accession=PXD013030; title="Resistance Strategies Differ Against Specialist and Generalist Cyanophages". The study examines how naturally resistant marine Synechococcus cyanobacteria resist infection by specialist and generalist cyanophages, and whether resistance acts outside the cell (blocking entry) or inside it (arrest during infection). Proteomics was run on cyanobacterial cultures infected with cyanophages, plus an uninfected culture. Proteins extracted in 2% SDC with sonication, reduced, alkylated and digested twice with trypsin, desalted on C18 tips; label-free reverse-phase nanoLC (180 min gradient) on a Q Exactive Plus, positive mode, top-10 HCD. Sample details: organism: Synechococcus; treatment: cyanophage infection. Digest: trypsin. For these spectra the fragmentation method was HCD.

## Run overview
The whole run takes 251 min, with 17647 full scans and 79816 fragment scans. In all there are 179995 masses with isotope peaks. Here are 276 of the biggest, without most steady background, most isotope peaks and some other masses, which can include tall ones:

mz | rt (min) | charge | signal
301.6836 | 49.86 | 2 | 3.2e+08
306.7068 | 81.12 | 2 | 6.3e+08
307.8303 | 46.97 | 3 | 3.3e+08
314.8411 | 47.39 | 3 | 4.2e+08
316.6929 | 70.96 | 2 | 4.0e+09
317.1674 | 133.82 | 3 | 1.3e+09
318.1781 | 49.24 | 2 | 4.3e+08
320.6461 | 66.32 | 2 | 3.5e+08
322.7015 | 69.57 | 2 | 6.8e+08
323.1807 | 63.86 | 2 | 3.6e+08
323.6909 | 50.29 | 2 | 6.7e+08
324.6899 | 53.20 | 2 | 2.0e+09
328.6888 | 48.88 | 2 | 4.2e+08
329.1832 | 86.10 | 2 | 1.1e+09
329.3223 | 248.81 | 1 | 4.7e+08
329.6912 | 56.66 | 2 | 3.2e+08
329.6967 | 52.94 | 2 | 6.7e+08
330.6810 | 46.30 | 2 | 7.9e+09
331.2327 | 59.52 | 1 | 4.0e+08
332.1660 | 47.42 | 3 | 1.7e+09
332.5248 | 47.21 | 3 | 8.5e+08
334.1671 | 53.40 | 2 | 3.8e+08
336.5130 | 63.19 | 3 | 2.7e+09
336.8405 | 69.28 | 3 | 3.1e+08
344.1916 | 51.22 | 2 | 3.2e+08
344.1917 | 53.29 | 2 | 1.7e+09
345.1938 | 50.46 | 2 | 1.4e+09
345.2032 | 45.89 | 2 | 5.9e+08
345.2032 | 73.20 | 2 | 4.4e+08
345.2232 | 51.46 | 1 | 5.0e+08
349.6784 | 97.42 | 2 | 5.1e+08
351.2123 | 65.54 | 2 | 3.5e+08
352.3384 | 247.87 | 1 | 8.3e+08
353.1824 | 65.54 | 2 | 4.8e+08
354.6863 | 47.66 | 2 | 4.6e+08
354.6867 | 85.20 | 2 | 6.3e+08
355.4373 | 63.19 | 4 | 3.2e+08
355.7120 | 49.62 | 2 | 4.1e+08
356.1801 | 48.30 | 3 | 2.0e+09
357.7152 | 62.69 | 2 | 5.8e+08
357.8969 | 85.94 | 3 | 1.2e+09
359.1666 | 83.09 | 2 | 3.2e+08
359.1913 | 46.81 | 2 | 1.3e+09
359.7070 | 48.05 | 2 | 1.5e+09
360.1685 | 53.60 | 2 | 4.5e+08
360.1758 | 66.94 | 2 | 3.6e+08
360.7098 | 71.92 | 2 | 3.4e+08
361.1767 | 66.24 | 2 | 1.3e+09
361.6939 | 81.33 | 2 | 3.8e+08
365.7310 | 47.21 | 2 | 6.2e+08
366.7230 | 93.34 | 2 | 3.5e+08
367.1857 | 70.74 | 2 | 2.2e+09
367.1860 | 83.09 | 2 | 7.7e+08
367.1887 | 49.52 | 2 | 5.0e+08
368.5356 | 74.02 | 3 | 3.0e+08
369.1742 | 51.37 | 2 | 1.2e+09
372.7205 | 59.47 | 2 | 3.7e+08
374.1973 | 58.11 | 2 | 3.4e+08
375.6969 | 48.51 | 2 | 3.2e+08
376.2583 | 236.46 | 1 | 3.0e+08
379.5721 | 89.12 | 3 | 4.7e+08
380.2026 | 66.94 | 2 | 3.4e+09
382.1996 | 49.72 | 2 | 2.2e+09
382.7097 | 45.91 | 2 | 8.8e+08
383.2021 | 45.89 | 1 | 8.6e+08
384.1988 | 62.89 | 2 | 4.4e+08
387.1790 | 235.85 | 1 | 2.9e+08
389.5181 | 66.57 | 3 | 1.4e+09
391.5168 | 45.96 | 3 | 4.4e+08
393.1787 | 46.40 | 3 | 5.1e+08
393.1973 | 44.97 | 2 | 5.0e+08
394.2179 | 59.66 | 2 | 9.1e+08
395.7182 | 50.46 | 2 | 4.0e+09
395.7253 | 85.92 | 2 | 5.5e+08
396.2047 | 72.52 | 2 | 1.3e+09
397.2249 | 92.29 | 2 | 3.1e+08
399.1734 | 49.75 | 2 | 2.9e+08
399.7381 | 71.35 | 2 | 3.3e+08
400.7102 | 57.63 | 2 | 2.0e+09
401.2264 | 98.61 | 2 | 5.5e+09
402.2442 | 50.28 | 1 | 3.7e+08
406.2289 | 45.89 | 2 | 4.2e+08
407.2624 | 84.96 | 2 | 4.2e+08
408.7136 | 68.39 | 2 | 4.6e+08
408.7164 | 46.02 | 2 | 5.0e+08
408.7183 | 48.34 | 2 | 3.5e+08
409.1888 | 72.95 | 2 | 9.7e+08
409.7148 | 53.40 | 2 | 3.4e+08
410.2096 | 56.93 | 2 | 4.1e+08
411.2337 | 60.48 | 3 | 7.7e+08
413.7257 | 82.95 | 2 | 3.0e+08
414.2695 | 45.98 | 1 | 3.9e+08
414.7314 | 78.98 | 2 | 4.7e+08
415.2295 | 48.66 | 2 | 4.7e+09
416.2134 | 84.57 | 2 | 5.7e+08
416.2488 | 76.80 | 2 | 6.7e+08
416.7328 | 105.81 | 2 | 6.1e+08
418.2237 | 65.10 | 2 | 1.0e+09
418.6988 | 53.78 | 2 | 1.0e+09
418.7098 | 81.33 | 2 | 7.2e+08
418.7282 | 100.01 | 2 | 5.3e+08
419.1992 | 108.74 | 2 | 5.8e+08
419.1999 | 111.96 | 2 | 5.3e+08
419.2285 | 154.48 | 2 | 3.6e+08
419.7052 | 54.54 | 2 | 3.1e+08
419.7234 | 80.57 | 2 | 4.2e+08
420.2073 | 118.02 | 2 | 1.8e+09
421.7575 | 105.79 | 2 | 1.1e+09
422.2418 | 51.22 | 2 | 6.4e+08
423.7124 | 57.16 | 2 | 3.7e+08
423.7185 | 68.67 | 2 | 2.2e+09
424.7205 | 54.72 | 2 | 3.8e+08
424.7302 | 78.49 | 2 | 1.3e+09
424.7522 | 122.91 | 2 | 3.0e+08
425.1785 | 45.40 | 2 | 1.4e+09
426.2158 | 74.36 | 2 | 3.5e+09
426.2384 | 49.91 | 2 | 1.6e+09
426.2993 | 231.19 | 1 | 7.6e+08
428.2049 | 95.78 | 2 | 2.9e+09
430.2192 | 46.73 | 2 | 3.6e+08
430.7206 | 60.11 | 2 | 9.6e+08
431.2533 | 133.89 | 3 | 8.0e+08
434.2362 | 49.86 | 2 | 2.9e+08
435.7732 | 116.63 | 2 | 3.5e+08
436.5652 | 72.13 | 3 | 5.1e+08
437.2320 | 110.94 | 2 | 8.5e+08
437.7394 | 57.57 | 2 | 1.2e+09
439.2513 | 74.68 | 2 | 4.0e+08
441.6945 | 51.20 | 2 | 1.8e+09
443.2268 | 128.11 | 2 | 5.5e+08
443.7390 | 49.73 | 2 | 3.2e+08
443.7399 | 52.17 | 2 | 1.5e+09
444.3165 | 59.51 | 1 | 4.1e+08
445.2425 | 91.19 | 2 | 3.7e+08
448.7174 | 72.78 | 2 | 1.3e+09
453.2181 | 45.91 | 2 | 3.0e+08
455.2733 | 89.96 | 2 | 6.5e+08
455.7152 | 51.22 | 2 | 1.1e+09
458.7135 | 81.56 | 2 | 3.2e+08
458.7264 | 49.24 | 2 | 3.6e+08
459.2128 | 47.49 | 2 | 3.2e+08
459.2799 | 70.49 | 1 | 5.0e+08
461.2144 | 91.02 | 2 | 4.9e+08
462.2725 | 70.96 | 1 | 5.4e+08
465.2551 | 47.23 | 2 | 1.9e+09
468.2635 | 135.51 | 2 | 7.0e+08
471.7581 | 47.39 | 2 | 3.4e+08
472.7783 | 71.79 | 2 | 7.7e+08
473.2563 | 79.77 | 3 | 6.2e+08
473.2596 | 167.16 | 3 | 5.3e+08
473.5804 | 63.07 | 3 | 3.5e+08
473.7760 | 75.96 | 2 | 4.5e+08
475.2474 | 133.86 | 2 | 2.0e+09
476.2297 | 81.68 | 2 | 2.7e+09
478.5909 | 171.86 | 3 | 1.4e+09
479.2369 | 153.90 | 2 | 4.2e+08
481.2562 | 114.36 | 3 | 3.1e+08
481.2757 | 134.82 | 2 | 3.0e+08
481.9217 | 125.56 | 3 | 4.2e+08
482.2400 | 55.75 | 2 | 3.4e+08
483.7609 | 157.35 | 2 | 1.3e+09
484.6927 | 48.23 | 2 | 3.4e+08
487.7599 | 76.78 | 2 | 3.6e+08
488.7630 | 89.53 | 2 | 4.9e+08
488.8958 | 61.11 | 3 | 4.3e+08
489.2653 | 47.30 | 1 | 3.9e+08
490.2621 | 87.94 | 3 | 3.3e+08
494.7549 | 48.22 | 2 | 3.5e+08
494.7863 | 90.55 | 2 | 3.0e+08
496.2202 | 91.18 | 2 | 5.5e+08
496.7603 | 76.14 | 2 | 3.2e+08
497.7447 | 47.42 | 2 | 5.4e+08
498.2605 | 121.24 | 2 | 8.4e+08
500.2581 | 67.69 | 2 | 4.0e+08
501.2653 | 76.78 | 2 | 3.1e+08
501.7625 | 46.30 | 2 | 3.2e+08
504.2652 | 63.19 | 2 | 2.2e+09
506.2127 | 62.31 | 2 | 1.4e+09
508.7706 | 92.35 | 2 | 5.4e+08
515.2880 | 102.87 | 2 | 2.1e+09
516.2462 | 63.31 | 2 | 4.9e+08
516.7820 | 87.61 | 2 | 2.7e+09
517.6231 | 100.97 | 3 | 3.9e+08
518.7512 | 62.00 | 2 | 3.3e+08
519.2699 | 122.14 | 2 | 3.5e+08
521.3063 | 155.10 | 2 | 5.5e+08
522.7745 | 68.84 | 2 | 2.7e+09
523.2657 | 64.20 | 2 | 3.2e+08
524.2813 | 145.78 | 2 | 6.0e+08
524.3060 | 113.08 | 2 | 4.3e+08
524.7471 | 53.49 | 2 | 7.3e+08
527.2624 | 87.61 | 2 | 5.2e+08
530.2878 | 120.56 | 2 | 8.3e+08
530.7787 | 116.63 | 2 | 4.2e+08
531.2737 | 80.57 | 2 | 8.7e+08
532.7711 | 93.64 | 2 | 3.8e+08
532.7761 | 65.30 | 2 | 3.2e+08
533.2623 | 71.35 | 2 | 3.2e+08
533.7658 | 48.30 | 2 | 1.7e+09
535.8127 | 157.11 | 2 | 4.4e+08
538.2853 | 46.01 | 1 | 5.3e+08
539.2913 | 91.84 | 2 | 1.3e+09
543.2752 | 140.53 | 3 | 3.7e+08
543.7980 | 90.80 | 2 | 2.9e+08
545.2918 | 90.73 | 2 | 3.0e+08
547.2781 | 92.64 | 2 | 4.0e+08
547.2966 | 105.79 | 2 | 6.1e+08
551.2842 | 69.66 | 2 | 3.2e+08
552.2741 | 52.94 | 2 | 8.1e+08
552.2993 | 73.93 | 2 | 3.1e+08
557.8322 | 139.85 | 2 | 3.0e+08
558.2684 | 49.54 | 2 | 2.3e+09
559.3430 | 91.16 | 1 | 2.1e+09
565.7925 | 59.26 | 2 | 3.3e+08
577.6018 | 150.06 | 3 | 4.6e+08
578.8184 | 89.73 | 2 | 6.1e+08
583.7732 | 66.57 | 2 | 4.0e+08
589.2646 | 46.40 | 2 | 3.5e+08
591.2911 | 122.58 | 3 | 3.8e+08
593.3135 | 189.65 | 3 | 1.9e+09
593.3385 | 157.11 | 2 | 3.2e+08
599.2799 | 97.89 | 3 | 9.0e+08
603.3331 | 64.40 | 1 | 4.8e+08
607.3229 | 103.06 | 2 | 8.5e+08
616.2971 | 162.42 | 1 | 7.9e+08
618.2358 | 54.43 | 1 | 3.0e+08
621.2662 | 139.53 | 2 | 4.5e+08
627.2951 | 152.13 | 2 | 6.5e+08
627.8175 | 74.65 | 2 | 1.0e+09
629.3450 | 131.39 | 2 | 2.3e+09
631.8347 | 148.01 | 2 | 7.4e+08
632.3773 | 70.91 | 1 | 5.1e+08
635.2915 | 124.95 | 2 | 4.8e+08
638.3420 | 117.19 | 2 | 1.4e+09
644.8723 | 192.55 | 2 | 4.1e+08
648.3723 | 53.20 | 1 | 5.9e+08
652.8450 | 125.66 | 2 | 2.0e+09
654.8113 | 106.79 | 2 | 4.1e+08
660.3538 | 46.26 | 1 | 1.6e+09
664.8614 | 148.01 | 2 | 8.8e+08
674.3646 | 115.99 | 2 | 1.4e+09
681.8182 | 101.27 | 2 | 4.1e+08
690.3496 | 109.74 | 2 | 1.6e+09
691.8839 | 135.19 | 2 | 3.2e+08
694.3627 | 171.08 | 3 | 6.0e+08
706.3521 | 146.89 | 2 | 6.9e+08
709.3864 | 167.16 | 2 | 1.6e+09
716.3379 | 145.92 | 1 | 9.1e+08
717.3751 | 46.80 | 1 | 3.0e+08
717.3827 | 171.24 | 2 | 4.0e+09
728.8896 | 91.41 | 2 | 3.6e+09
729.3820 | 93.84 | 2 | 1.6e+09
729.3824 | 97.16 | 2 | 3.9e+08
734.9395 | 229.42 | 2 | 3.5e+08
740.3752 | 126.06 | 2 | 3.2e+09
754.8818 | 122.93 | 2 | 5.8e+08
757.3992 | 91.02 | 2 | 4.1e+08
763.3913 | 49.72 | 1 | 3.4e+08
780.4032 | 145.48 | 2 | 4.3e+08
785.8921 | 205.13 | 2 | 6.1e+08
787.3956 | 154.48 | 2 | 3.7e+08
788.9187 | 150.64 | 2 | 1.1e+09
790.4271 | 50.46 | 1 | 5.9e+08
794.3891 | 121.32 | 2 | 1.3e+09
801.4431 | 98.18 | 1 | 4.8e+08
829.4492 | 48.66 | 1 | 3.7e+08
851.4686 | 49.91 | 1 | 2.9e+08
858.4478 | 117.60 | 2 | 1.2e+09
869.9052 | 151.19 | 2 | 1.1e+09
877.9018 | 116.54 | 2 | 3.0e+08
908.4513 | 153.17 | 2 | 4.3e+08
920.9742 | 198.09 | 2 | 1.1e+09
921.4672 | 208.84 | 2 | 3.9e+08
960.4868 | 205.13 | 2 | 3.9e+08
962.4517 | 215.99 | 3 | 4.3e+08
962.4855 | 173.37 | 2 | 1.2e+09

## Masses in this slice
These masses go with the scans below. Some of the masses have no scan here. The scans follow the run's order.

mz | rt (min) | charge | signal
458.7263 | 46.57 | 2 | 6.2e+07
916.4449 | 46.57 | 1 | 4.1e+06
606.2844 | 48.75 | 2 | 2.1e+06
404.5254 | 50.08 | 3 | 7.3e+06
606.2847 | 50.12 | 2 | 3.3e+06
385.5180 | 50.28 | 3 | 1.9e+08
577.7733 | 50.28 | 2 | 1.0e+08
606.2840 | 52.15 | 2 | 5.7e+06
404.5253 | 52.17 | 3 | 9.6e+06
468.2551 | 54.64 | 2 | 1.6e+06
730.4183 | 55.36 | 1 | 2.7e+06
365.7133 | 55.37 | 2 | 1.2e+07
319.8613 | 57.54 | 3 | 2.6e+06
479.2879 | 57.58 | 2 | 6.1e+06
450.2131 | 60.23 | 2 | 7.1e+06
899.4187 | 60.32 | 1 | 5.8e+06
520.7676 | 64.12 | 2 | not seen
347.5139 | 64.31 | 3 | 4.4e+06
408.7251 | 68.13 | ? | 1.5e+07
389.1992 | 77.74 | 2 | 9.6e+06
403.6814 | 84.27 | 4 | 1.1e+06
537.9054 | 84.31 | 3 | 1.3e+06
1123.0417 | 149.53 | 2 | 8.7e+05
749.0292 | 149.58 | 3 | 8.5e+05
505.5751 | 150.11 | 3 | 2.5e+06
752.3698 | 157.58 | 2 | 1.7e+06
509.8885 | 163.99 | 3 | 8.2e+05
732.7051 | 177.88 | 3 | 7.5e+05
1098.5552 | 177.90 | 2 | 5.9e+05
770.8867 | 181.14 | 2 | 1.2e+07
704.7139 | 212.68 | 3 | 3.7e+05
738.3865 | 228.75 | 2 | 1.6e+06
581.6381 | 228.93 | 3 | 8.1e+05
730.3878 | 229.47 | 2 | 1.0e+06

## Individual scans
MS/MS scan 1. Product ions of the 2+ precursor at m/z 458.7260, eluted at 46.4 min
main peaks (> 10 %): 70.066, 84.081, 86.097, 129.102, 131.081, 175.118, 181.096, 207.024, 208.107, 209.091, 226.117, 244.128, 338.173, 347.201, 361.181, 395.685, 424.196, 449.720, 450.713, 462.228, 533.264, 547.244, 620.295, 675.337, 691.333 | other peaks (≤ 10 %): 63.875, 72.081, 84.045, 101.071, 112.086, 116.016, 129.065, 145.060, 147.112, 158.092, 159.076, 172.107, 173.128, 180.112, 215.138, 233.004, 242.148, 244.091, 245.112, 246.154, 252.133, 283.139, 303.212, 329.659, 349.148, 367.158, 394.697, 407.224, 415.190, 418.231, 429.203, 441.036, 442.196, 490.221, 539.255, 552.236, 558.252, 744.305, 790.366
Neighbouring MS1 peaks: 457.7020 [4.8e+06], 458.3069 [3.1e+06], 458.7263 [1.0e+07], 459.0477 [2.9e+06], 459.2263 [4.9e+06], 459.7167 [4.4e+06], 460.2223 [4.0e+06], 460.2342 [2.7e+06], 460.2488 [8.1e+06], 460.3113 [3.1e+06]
Suggested sequence: QPASADTAR [very strong]
Peaks accounted for:
  175.118 y1
  246.154 y2
  347.201 y3
  462.228 y4
  533.264 y5
  620.295 y6
  691.333 y7
  394.697 y8^2+
  226.117 b2
  158.092 y1-17
  208.107 b2-18
  209.091 b2-17
  367.158 b4-17
  552.236 b6-18
  101.071 a1
  449.720 prec-18^2+
  70.066 imm(P)
  84.045 imm(Q-17)
  112.086 imm(R-17)

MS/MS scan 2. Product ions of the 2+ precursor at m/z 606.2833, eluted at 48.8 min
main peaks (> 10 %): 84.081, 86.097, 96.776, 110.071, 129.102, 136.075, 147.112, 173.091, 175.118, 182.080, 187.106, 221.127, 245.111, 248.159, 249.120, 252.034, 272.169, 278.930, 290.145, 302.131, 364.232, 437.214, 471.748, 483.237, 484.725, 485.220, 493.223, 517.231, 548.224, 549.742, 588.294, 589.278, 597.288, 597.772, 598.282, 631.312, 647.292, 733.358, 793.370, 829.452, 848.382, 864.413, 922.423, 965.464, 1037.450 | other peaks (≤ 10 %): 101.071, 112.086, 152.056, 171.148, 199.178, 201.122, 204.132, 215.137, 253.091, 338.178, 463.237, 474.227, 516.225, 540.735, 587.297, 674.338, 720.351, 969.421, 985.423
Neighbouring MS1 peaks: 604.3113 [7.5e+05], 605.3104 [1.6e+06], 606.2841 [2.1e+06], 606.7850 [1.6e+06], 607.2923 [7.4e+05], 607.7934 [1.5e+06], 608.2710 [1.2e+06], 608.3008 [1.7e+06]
Suggested sequence: IEH(+57.02)QVEEDR [strong]
Peaks accounted for:
  175.118 y1
  290.145 y2
  548.224 y4
  647.292 y5
  485.220 y7^2+
  549.742 y8^2+
  437.214 b3
  793.370 b6
  922.423 b7
  1037.450 b8
  540.735 y8-18^2+
  215.137 a2
  597.772 prec-17^2+
  86.097 imm(L/I)
  101.071 imm(Q)
  110.071 imm(H)
  112.086 imm(R-17)

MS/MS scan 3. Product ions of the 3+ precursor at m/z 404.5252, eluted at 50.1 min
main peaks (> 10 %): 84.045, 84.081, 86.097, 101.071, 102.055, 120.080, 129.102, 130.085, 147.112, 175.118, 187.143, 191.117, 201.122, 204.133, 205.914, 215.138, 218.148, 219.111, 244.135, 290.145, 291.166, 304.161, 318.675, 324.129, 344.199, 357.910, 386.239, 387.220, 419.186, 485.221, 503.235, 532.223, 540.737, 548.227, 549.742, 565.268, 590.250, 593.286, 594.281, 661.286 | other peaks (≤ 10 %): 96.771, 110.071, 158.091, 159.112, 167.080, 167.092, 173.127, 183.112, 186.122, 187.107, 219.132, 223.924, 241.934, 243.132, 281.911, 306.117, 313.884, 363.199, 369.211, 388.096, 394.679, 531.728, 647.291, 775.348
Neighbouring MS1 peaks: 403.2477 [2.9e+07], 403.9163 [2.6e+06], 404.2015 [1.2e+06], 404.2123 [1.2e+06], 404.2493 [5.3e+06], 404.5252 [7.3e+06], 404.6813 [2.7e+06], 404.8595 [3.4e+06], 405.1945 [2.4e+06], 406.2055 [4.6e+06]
The same neutral mass as scan 2, at another charge. The peaks in common include scan 2's y1, y2, y4, y5, y7^2+ and y8^2+.
Suggested sequence: IEH(+57.02)QVEEDR [strong]
Peaks accounted for:
  175.118 y1
  290.145 y2
  419.186 y3
  548.227 y4
  647.291 y5
  775.348 y6
  485.221 y7^2+
  549.742 y8^2+
  243.132 b2
  219.111 b3^2+
  565.268 b4
  158.091 y1-17
  540.737 y8-18^2+
  215.138 a2
  84.045 imm(E-18)
  86.097 imm(L/I)
  101.071 imm(Q)
  102.055 imm(E)
  110.071 imm(H)

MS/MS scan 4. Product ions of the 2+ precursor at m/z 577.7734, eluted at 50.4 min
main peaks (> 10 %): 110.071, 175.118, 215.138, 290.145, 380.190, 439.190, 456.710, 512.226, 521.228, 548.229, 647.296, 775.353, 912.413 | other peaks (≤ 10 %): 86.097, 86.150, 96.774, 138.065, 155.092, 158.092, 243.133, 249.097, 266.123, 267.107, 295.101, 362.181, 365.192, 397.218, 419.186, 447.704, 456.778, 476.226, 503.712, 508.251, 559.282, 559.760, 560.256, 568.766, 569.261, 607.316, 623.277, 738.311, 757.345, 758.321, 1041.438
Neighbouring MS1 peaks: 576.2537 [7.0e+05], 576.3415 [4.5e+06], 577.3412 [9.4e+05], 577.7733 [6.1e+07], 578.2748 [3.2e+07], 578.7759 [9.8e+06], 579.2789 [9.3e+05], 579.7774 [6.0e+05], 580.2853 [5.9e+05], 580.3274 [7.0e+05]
Against scan 2, the neutral mass is about 57.02 Da lighter. Recurring here: scan 2's y1, y2, y4 and y5. Shifted by that mass, divided by the ion's charge: that scan's b3 to 380.190, y7^2+ to 456.710, y8^2+ to 521.228.
Suggested sequence: IEHQVEEDR [very strong]
Peaks accounted for:
  175.118 y1
  290.145 y2
  419.186 y3
  548.229 y4
  647.296 y5
  775.353 y6
  912.413 y7
  456.710 y7^2+
  521.228 y8^2+
  243.133 b2
  380.190 b3
  508.251 b4
  607.316 b5
  158.092 y1-17
  757.345 y6-18
  758.321 y6-17
  447.704 y7-18^2+
  512.226 y8-18^2+
  362.181 b3-18
  215.138 a2
  568.766 prec-18^2+
  569.261 prec-17^2+
  249.097 internal EH-18
  266.123 internal HQ
  267.107 internal EH
  365.192 internal HQV
  86.097 imm(L/I)
  110.071 imm(H)

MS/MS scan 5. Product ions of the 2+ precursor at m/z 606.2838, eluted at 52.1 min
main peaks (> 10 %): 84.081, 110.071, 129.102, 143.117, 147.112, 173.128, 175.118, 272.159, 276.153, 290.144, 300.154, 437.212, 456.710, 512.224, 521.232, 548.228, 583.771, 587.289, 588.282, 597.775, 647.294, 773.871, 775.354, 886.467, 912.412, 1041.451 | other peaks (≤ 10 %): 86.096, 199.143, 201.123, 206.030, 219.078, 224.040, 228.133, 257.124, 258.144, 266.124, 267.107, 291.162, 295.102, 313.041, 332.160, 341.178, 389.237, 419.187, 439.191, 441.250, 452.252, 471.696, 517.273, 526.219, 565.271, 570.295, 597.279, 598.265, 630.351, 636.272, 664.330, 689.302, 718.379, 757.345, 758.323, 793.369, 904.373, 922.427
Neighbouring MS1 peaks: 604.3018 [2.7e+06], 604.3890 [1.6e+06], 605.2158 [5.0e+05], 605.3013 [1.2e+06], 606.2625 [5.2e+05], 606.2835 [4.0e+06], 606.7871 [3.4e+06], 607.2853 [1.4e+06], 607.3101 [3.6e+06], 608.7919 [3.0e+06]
The same neutral mass as scan 3, at another charge, but 2 min later. A modification may sit on another residue here, which would move the fragments between the two sites. The peaks in common include scan 3's b4, y1, y2, y3, y4, y5 and y6.
Suggested sequence: (+57.02)-IEHQVEEDR [strong]
Peaks accounted for:
  175.118 y1
  290.144 y2
  419.187 y3
  548.228 y4
  647.294 y5
  775.354 y6
  912.412 y7
  456.710 y7^2+
  1041.451 y8
  521.232 y8^2+
  300.154 b2
  437.212 b3
  565.271 b4
  922.427 b7
  757.345 y6-18
  758.323 y6-17
  512.224 y8-18^2+
  143.117 a1
  272.159 a2
  597.279 prec-18^2+
  597.775 prec-17^2+
  228.133 internal QV
  266.124 internal HQ
  267.107 internal EH
  86.096 imm(L/I)
  110.071 imm(H)

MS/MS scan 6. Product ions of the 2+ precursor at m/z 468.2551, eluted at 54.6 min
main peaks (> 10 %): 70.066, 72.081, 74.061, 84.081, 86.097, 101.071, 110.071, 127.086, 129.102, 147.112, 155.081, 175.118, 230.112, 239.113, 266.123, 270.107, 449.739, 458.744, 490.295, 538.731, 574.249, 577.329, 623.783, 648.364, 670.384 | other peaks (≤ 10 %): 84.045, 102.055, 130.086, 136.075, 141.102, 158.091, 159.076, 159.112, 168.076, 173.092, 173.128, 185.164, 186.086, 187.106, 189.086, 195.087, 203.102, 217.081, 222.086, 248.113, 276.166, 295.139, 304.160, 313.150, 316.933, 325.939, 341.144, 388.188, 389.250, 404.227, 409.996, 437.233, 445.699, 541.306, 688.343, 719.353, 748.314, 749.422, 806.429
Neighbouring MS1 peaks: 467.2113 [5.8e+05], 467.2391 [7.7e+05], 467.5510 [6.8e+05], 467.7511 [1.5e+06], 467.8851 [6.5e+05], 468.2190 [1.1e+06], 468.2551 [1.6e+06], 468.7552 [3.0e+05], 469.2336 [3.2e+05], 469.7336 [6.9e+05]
Suggested sequence: QGTASTLTR with an M+1 precursor [strong]; GAHPGVIER [very weak]
Peaks accounted for, assuming the first:
  175.118 y1
  276.166 y2
  389.250 y3
  490.295 y4
  577.329 y5
  648.364 y6
  749.422 y7
  806.429 y8
  186.086 b2
  168.076 b2-18
  270.107 b3-17
  341.144 b4-17
  101.071 a1
  158.091 a2
  458.744 prec-18^2+
  230.112 internal GTA
  74.061 imm(T)
  84.045 imm(Q-17)
  86.097 imm(L/I)

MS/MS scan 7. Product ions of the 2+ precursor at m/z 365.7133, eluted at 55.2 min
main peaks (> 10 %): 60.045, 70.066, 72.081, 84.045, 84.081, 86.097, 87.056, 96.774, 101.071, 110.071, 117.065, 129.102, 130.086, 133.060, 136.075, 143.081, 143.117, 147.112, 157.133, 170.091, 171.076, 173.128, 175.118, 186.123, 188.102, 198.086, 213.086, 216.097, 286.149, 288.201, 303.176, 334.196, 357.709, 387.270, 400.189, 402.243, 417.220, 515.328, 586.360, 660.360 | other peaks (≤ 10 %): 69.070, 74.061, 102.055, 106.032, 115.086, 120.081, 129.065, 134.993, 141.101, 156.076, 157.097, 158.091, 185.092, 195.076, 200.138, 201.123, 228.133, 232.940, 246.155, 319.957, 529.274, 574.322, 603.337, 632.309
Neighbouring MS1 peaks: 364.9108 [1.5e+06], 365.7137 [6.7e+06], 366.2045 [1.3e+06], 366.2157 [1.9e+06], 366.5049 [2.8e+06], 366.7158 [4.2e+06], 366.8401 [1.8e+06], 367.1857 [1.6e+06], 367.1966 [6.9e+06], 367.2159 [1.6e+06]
Suggested sequence: GSAIGIGR [strong]
Peaks accounted for:
  175.118 y1
  402.243 y4
  515.328 y5
  586.360 y6
  216.097 b3
  158.091 y1-17
  198.086 b3-18
  117.065 a2
  188.102 a3
  228.133 internal GIG
  60.045 imm(S)
  86.097 imm(L/I)

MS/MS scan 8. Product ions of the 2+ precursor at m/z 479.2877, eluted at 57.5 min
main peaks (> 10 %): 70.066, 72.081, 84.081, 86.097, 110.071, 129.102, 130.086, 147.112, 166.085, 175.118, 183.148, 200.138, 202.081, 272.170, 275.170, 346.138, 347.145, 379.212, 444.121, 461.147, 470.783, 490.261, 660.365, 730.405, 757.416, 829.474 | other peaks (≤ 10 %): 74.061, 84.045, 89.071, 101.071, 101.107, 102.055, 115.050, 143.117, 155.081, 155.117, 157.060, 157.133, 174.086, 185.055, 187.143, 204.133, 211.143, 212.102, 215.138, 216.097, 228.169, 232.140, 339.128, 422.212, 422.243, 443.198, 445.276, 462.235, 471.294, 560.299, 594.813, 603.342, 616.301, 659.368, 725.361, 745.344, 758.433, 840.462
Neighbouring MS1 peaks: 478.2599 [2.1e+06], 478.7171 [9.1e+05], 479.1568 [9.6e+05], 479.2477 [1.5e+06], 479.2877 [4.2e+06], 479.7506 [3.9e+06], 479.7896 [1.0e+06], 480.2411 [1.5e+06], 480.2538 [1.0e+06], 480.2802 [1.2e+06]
Suggested sequence: KVAVDAVGAK [very strong]
Peaks accounted for:
  147.112 y1
  275.170 y3
  445.276 y5
  560.299 y6
  659.368 y7
  730.405 y8
  829.474 y9
  228.169 b2
  129.102 y1-18
  130.086 y1-17
  200.138 y2-18
  211.143 b2-17
  101.107 a1
  72.081 imm(V)
  84.081 imm(K-17)

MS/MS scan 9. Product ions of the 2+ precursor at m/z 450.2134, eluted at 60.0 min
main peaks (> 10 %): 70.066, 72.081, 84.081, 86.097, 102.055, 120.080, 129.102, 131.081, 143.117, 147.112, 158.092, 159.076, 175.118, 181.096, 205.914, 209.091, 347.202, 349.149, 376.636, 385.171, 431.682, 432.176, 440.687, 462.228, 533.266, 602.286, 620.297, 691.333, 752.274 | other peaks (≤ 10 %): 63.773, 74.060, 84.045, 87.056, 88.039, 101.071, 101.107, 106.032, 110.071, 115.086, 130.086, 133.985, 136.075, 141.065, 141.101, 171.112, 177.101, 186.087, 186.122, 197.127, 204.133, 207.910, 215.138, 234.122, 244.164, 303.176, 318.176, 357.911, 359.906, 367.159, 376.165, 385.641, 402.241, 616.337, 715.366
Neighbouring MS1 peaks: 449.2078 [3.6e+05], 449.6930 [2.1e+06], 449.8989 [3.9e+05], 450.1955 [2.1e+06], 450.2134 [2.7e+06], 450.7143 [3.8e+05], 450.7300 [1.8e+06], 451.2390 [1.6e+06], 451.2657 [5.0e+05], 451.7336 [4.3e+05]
Against scan 1, the neutral mass is about 17.03 Da lighter. The peaks in common include that scan's y1, y3, y4, y5, y6 and y7. Moved by the same mass: scan 1's b2 to 209.091.
Suggested sequence: (-17.03)-QPASADTAR [very strong]
Peaks accounted for:
  175.118 y1
  347.202 y3
  462.228 y4
  533.266 y5
  620.297 y6
  691.333 y7
  209.091 b2
  367.159 b4
  158.092 y1-17
  602.286 y6-18
  349.149 b4-18
  84.045 a1
  181.096 a2
  70.066 imm(P)
  74.060 imm(T)
  88.039 imm(D)
  101.071 imm(Q)

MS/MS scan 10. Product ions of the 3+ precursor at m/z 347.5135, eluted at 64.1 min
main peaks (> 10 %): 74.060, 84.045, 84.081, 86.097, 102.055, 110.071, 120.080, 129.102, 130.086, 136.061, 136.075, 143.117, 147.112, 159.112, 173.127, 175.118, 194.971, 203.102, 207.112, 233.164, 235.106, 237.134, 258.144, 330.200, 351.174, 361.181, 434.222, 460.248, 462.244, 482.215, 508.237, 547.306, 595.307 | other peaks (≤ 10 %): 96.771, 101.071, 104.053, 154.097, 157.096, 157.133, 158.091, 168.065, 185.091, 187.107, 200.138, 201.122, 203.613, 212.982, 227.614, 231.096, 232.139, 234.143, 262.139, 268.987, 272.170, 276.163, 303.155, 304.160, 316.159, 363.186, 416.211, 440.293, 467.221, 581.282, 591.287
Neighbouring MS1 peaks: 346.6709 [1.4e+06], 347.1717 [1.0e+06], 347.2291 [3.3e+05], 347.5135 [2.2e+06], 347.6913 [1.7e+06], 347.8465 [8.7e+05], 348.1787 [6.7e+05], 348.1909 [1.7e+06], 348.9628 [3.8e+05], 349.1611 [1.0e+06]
Suggested sequence: VHNMVVGER [very strong]
Peaks accounted for:
  175.118 y1
  304.160 y2
  361.181 y3
  460.248 y4
  237.134 b2
  351.174 b3
  482.215 b4
  581.282 b5
  158.091 y1-17
  84.045 imm(E-18)
  102.055 imm(E)
  104.053 imm(M)
  110.071 imm(H)

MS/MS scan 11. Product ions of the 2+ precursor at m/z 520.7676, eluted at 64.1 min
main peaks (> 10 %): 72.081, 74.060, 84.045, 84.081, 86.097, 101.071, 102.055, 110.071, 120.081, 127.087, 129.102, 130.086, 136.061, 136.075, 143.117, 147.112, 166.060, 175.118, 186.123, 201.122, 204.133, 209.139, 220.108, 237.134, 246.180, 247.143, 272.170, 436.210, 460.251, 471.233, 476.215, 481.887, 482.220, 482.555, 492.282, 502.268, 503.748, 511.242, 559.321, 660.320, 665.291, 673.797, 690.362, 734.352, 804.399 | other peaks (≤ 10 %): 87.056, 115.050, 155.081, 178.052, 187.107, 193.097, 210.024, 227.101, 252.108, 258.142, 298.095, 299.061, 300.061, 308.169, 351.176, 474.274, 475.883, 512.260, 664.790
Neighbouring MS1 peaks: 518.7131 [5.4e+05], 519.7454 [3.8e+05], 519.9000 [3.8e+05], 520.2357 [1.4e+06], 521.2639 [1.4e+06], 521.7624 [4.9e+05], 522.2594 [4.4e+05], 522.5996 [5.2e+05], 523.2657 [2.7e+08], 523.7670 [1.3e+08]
The same neutral mass as scan 10, in a different charge state and at about the same time. Recurring here: that scan's b2, b3, b4, y1 and y4.
Suggested sequence: VHNMVVGER [very strong]
Peaks accounted for:
  175.118 y1
  460.251 y4
  559.321 y5
  690.362 y6
  804.399 y7
  471.233 y8^2+
  237.134 b2
  351.176 b3
  482.220 b4
  209.139 a2
  512.260 prec-17^2+
  72.081 imm(V)
  84.045 imm(E-18)
  87.056 imm(N)
  102.055 imm(E)
  110.071 imm(H)

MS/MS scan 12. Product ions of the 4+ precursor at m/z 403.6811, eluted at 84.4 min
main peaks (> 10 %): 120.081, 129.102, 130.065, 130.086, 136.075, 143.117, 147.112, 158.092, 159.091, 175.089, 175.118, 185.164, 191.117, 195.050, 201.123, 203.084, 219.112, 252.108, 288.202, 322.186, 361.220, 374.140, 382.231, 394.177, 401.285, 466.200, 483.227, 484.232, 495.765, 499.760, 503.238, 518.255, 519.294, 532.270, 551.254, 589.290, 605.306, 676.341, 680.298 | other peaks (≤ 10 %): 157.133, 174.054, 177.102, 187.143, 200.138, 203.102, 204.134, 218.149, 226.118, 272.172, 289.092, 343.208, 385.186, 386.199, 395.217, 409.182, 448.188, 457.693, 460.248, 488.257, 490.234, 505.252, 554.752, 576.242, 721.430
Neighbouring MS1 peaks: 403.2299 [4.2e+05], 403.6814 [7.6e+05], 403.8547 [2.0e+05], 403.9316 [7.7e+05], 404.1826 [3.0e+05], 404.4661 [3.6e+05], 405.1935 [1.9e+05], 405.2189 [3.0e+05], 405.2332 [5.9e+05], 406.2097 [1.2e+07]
Suggested sequence: NAHTAWNHEGGDFR [very strong]
Peaks accounted for:
  175.118 y1
  322.186 y2
  219.112 y3^2+
  551.254 y5
  680.298 y6
  409.182 y7^2+
  466.200 y8^2+
  457.693 y8-17^2+
  158.092 a2
  120.081 imm(F)
  159.091 imm(W)

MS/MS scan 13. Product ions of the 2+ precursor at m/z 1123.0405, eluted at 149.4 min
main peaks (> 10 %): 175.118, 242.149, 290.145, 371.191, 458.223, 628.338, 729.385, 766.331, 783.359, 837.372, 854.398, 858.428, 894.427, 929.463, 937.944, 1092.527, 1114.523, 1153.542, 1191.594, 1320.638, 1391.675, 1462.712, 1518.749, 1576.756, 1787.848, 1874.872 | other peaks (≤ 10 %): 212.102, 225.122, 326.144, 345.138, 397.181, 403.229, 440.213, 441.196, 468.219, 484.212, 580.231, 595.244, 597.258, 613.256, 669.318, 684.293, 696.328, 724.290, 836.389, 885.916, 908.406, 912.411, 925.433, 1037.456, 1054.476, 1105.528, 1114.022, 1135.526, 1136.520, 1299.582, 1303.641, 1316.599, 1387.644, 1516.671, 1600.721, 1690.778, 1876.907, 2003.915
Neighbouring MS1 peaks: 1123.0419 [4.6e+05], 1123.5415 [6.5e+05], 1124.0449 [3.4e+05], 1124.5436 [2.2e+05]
Suggested sequence: LQESPNNAAEVYAETPQLDR [very strong]
Peaks accounted for:
  175.118 y1
  290.145 y2
  403.229 y3
  628.338 y5
  729.385 y6
  858.428 y7
  929.463 y8
  1092.527 y9
  1191.594 y10
  1320.638 y11
  1391.675 y12
  1462.712 y13
  1576.756 y14
  1787.848 y16
  894.427 y16^2+
  1874.872 y17
  937.944 y17^2+
  2003.915 y18
  242.149 b2
  371.191 b3
  458.223 b4
  669.318 b6
  783.359 b7
  854.398 b8
  925.433 b9
  1054.476 b10
  1153.542 b11
  1316.599 b12
  1387.644 b13
  885.916 y16-17^2+
  225.122 b2-17
  440.213 b4-18
  441.196 b4-17
  766.331 b7-17
  836.389 b8-18
  837.372 b8-17
  908.406 b9-17
  1037.456 b10-17
  1135.526 b11-18
  1136.520 b11-17
  1299.582 b12-17
  1114.022 prec-18^2+
  1114.523 prec-17^2+
  212.102 internal PN
  326.144 internal PNN
  345.138 internal QES
  397.181 internal PNNA
  468.219 internal PNNAA
  597.258 internal PNNAAE

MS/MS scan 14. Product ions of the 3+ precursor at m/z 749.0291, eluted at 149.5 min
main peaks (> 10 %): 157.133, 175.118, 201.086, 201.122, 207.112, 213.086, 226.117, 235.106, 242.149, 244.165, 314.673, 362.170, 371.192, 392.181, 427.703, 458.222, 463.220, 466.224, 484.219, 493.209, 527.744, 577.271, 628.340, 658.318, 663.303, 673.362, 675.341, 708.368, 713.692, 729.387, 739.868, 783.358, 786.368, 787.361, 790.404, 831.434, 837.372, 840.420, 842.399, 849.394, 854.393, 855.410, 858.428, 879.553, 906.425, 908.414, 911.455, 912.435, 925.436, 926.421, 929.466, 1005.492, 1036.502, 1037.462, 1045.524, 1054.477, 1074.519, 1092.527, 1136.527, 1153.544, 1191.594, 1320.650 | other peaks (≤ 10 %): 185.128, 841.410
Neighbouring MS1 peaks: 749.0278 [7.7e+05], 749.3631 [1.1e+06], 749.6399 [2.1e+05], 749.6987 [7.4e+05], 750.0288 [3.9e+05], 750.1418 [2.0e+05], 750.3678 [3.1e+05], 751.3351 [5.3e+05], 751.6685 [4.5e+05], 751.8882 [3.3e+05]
The same neutral mass as scan 13, in a different charge state and at about the same time. The peaks in common include scan 13's y1, y5, y6, y7, y8, y9, y10 and y11.
Suggested sequence: LQESPNNAAEVYAETPQLDR [very strong]
Peaks accounted for:
  175.118 y1
  628.340 y5
  314.673 y5^2+
  729.387 y6
  858.428 y7
  929.466 y8
  1092.527 y9
  1191.594 y10
  1320.650 y11
  242.149 b2
  371.192 b3
  458.222 b4
  783.358 b7
  854.393 b8
  925.436 b9
  1054.477 b10
  1153.544 b11
  840.420 y7-18
  841.410 y7-17
  911.455 y8-18
  912.435 y8-17
  1074.519 y9-18
  837.372 b8-17
  908.414 b9-17
  1136.527 b11-17
  201.086 internal AE
  207.112 internal YA-28
  226.117 internal PQ
  235.106 internal YA
  392.181 internal EVY
  463.220 internal AEVY

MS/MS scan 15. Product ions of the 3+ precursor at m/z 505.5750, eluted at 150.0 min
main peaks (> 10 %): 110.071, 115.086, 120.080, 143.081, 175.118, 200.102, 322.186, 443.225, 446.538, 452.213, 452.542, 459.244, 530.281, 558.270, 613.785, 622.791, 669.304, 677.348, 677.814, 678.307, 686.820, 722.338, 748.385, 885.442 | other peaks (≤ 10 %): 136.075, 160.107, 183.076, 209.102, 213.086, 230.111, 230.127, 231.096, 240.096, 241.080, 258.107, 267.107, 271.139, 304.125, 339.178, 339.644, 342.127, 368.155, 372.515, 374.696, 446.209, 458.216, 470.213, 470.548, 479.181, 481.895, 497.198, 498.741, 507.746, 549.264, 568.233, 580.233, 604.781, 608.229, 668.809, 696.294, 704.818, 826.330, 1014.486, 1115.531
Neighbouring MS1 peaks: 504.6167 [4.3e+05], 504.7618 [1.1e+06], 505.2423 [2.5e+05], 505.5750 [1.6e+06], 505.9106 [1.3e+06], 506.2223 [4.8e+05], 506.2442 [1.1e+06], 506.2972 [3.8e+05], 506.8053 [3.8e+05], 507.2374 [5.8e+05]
Suggested sequence: AAQETEHAFAHFR [very strong]
Peaks accounted for:
  175.118 y1
  322.186 y2
  459.244 y3
  230.127 y3^2+
  530.281 y4
  677.348 y5
  339.178 y5^2+
  748.385 y6
  374.696 y6^2+
  885.442 y7
  443.225 y7^2+
  1014.486 y8
  507.746 y8^2+
  1115.531 y9
  558.270 y9^2+
  622.791 y10^2+
  686.820 y11^2+
  458.216 y11^3+
  722.338 y12^2+
  481.895 y12^3+
  143.081 b2
  271.139 b3
  498.741 y8-18^2+
  549.264 y9-18^2+
  613.785 y10-18^2+
  677.814 y11-18^2+
  678.307 y11-17^2+
  115.086 a2
  200.102 internal AQ
  209.102 internal HA
  213.086 internal ET-18
  230.111 internal QE-28
  231.096 internal ET
  240.096 internal QE-18
  258.107 internal QE
  267.107 internal EH
  368.155 internal TEH
  497.198 internal ETEH
  110.071 imm(H)
  120.080 imm(F)

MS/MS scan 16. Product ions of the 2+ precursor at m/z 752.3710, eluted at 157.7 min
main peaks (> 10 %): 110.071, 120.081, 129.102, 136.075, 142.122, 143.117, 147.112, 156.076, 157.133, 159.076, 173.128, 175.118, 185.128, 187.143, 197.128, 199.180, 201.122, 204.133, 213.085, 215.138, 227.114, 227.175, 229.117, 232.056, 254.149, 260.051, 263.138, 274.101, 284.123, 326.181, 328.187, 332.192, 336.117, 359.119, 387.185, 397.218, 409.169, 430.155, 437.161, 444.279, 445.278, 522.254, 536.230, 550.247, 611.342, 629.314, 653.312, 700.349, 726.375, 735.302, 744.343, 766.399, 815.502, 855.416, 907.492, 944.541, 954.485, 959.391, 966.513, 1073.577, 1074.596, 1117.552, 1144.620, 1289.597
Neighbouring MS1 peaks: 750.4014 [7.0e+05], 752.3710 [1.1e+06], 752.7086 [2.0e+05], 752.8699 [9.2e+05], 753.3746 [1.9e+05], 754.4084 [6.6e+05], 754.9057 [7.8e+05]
Suggested sequence: LTGDYVEDTIAVAH [very strong]
Peaks accounted for:
  156.076 y1
  227.114 y2
  326.181 y3
  397.218 y4
  726.375 y7
  855.416 y8
  954.485 y9
  1117.552 y10
  1289.597 y12
  215.138 b2
  387.185 b4
  550.247 b5
  197.128 b2-18
  254.149 b3-18
  187.143 a2
  522.254 a5
  274.101 internal TGD
  336.117 internal GDY
  437.161 internal TGDY
  110.071 imm(H)
  136.075 imm(Y)

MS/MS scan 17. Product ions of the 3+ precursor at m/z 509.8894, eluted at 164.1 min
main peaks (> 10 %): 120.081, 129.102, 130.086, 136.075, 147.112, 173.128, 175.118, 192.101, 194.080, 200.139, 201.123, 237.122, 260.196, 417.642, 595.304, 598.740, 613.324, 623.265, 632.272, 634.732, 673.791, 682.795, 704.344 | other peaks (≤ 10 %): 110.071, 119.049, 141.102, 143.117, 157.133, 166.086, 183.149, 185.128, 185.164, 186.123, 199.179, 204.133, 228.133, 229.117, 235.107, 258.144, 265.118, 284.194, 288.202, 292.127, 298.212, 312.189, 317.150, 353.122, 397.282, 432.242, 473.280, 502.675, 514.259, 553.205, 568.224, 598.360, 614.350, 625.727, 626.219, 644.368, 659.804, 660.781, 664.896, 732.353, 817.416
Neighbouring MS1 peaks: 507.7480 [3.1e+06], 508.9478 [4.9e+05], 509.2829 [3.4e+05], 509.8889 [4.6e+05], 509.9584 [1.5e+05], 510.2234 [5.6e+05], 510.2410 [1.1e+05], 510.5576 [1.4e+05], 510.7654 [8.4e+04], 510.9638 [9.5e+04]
Suggested sequence: YTSSLDEVYGDLK with a calcium ion in place of two protons (+37.947 Da) (unlocalised) [strong]
Peaks accounted for:
  147.112 y1
  260.196 y2
  432.242 y4
  595.304 y5
  632.272 y11^2+
  682.795 y12^2+
  265.118 b2
  129.102 y1-18
  130.086 y1-17
  623.265 y11-18^2+
  673.791 y12-18^2+
  237.122 a2
  136.075 imm(Y)

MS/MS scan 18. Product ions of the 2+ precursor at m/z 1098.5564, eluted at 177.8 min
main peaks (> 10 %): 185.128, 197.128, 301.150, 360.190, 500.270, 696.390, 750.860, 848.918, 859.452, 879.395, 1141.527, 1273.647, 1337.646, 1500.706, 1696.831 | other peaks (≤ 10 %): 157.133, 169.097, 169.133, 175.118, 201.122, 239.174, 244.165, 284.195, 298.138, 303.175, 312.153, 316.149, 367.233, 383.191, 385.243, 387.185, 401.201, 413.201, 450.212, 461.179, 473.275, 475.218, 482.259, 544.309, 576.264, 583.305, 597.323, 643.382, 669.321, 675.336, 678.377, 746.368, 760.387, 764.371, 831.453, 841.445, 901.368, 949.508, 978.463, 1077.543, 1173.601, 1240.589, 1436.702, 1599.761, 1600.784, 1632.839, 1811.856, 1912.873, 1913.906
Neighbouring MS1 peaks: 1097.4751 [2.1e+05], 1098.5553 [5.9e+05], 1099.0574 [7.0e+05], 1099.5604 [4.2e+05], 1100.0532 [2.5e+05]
Suggested sequence: IAVTDPVYPVYVDTNVM(+15.99)AGR [very strong]
Peaks accounted for:
  175.118 y1
  303.175 y3
  450.212 y4
  764.371 y7
  879.395 y8
  978.463 y9
  1141.527 y10
  1240.589 y11
  1337.646 y12
  669.321 y12^2+
  1500.706 y13
  750.860 y13^2+
  1696.831 y15
  848.918 y15^2+
  1811.856 y16
  185.128 b2
  284.195 b3
  385.243 b4
  500.270 b5
  597.323 b6
  696.390 b7
  859.452 b8
  1273.647 y12-64
  1436.702 y13-64
  1632.839 y15-64
  367.233 b4-18
  482.259 b5-18
  678.377 b7-18
  841.445 b8-18
  157.133 a2
  831.453 a8
  169.133 internal PV-28
  197.128 internal PV
  201.122 internal VT
  298.138 internal VTD-18
  312.153 internal DPV
  316.149 internal VTD
  360.190 internal PVY
  387.185 internal AVTD
  413.201 internal VTDP
  475.218 internal DPVY
  675.336 internal PVYVDT

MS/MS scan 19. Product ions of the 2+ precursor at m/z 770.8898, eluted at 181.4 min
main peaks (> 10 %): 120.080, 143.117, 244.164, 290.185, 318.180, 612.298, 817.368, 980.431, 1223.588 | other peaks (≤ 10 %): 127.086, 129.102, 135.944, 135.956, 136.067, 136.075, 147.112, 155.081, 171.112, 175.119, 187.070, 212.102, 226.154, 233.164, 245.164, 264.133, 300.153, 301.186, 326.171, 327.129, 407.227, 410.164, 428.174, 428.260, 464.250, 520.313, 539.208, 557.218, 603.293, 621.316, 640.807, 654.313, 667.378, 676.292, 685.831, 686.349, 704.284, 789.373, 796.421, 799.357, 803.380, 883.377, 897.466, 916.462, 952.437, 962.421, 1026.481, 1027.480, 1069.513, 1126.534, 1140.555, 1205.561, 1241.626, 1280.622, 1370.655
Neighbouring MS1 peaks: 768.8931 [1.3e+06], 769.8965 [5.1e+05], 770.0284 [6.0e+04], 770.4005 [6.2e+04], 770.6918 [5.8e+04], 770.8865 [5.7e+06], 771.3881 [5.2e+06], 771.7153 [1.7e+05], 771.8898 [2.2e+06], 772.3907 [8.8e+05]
Suggested sequence: DALPDLLNTC(+57.02)PVGR [strong]
Peaks accounted for:
  175.119 y1
  428.260 y4
  803.380 y7
  916.462 y8
  1241.626 y11
  621.316 y11^2+
  187.070 b2
  300.153 b3

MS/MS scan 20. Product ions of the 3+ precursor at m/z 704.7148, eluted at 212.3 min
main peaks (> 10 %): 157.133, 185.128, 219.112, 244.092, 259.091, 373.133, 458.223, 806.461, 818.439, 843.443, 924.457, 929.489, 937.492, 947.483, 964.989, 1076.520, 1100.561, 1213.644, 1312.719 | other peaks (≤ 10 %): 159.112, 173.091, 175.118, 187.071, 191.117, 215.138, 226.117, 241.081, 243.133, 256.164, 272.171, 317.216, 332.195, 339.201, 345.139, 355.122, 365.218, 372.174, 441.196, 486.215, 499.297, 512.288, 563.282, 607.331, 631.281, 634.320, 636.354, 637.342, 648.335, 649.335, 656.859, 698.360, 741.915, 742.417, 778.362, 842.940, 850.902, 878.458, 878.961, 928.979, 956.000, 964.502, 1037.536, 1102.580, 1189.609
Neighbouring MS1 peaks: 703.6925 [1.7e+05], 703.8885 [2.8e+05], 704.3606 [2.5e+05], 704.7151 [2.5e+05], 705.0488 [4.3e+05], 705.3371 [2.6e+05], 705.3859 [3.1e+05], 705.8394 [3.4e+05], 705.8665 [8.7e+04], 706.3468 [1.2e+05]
Suggested sequence: ALATASDGLVIYMGLHNLPR [very strong]
Peaks accounted for:
  175.118 y1
  272.171 y2
  499.297 y4
  636.354 y5
  806.461 y7
  937.492 y8
  1100.561 y9
  1213.644 y10
  607.331 y10^2+
  1312.719 y11
  656.859 y11^2+
  741.915 y13^2+
  842.940 y15^2+
  878.458 y16^2+
  928.979 y17^2+
  964.502 y18^2+
  185.128 b2
  256.164 b3
  956.000 y18-17^2+
  339.201 b4-18
  157.133 a2
  742.417 y13^2+ iso1
  843.443 y15^2+ iso1
  878.961 y16^2+ iso1
Another precursor seems to contribute: GGEEIPEWFAFK/2 at m/z 705.34, with b3 244.092, y3 365.218, b4 373.133, b5 486.215, y4 512.288, y5 698.360, y7 924.457, y8 1037.536

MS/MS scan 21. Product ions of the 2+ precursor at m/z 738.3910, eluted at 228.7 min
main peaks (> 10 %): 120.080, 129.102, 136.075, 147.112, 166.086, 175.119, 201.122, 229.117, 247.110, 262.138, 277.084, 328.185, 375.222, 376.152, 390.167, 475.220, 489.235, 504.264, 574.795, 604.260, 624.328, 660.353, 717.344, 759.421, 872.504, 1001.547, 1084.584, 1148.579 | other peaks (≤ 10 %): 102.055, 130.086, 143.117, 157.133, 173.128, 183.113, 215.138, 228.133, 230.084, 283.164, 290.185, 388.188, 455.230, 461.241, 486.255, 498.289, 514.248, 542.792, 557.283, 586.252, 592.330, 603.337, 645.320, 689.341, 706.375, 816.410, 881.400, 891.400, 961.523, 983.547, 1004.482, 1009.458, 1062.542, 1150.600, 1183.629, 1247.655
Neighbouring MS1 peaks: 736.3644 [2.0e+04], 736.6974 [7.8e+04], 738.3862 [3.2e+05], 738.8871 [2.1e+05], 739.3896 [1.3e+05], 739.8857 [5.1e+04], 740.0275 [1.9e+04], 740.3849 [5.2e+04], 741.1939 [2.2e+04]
Suggested sequence: DLVM(+15.99)ELVGVELDK [strong]
Peaks accounted for:
  147.112 y1
  262.138 y2
  375.222 y3
  504.264 y4
  603.337 y5
  660.353 y6
  759.421 y7
  872.504 y8
  1001.547 y9
  1148.579 y10
  574.795 y10^2+
  1247.655 y11
  624.328 y11^2+
  229.117 b2
  328.185 b3
  475.220 b4
  604.260 b5
  717.344 b6
  816.410 b7
  129.102 y1-18
  130.086 y1-17
  486.255 y4-18
  1084.584 y10-64
  542.792 y10-64^2+
  592.330 y11-64^2+
  586.252 b5-18
  201.122 a2
  247.110 internal VM(+15.99)
  277.084 internal M(+15.99)E
  376.152 internal VM(+15.99)E
  390.167 internal M(+15.99)EL
  489.235 internal LVM(+15.99)E
  102.055 imm(E)

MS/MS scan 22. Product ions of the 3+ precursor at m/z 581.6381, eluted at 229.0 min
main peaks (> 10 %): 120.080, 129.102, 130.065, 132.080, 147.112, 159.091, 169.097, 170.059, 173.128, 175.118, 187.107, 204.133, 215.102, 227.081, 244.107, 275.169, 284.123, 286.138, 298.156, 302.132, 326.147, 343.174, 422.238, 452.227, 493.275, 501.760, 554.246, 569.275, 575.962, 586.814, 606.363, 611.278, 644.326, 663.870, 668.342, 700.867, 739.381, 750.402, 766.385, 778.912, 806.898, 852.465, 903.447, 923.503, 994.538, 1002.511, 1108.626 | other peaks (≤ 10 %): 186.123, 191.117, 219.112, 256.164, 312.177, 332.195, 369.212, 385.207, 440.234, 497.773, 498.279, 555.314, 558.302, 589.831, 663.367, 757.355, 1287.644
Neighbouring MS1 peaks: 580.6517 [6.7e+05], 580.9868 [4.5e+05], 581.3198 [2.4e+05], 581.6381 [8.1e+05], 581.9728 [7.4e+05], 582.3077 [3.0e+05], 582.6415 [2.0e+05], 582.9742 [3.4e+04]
Suggested sequence: WGVLDGLVHC(+57.02)LAFAGK [very strong]
Peaks accounted for:
  147.112 y1
  204.133 y2
  275.169 y3
  422.238 y4
  493.275 y5
  606.363 y6
  766.385 y7
  903.447 y8
  452.227 y8^2+
  1002.511 y9
  501.760 y9^2+
  558.302 y10^2+
  586.814 y11^2+
  1287.644 y12
  644.326 y12^2+
  700.867 y13^2+
  750.402 y14^2+
  778.912 y15^2+
  244.107 b2
  343.174 b3
  569.275 b10^2+
  129.102 y1-18
  186.123 y2-18
  187.107 y2-17
  575.962 prec-17^3+
  191.117 internal AF-28
  219.112 internal AF
  286.138 internal LDG
  332.195 internal LAF
  385.207 internal GVLD
  120.080 imm(F)
  159.091 imm(W)

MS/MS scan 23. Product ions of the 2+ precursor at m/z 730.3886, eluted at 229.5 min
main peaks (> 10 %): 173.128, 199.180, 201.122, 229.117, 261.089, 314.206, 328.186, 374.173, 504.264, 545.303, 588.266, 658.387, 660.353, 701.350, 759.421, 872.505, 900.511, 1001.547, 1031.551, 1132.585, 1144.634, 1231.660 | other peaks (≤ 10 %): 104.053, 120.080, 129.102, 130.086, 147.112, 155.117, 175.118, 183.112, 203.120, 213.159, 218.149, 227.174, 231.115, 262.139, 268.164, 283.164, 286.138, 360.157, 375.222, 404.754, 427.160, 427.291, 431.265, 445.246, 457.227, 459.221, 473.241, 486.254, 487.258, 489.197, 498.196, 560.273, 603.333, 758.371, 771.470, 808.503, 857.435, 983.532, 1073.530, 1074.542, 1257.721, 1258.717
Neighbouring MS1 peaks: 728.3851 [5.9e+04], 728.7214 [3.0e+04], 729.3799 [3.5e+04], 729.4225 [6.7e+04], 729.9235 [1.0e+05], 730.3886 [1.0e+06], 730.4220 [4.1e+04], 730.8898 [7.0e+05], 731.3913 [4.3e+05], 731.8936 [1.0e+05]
Against scan 21, this peptide measures about 16.00 Da lighter. The peaks in common include that scan's y2, y3, y4, y5, y6, y7, y8 and y9. Shifted by that mass: that scan's b4 to 459.221, b5 to 588.266, b6 to 701.350, y10 to 1132.585, y11 to 1231.660.
Suggested sequence: DLVMELVGVELDK [very strong]
Peaks accounted for:
  147.112 y1
  262.139 y2
  375.222 y3
  504.264 y4
  603.333 y5
  660.353 y6
  759.421 y7
  872.505 y8
  1001.547 y9
  1132.585 y10
  1231.660 y11
  229.117 b2
  328.186 b3
  459.221 b4
  588.266 b5
  701.350 b6
  857.435 b8
  129.102 y1-18
  130.086 y1-17
  486.254 y4-18
  983.532 y9-18
  201.122 a2
  560.273 a5
  203.120 internal VM-28
  213.159 internal LV
  231.115 internal VM
  261.089 internal ME
  286.138 internal GVE
  360.157 internal VME
  374.173 internal MEL
  457.227 internal VELD
  473.241 internal LVME
  104.053 imm(M)

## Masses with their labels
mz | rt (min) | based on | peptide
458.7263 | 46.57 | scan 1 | QPASADTAR
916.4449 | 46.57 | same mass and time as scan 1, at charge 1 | QPASADTAR
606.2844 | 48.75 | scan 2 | IEH(+57.02)QVEEDR
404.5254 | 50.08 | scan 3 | IEH(+57.02)QVEEDR
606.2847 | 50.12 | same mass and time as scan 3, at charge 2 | IEH(+57.02)QVEEDR
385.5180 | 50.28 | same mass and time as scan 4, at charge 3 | IEHQVEEDR
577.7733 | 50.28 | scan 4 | IEHQVEEDR
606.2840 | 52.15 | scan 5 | (+57.02)-IEHQVEEDR
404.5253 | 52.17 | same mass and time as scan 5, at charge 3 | (+57.02)-IEHQVEEDR
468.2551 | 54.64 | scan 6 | QGTASTLTR with an M+1 precursor
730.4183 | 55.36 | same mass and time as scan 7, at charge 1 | GSAIGIGR
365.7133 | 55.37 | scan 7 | GSAIGIGR
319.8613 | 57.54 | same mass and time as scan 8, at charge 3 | KVAVDAVGAK
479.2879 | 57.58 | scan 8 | KVAVDAVGAK
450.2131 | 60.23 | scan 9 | (-17.03)-QPASADTAR
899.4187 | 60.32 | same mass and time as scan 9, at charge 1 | (-17.03)-QPASADTAR
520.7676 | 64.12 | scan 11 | VHNMVVGER
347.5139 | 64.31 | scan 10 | VHNMVVGER
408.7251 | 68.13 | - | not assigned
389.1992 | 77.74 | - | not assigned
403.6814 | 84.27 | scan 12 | NAHTAWNHEGGDFR
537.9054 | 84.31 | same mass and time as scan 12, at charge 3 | NAHTAWNHEGGDFR
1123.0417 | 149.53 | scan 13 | LQESPNNAAEVYAETPQLDR
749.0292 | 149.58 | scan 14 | LQESPNNAAEVYAETPQLDR
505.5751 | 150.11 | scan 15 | AAQETEHAFAHFR
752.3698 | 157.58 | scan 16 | LTGDYVEDTIAVAH
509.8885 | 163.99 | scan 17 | YTSSLDEVYGDLK and a calcium ion in place of two protons (+37.947 Da), position not fixed by the fragments
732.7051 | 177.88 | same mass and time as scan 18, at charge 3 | IAVTDPVYPVYVDTNVM(+15.99)AGR
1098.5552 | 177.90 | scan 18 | IAVTDPVYPVYVDTNVM(+15.99)AGR
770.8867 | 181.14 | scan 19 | DALPDLLNTC(+57.02)PVGR
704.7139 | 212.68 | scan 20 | ALATASDGLVIYMGLHNLPR
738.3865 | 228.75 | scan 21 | DLVM(+15.99)ELVGVELDK
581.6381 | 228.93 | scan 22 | WGVLDGLVHC(+57.02)LAFAGK
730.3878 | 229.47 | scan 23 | DLVMELVGVELDK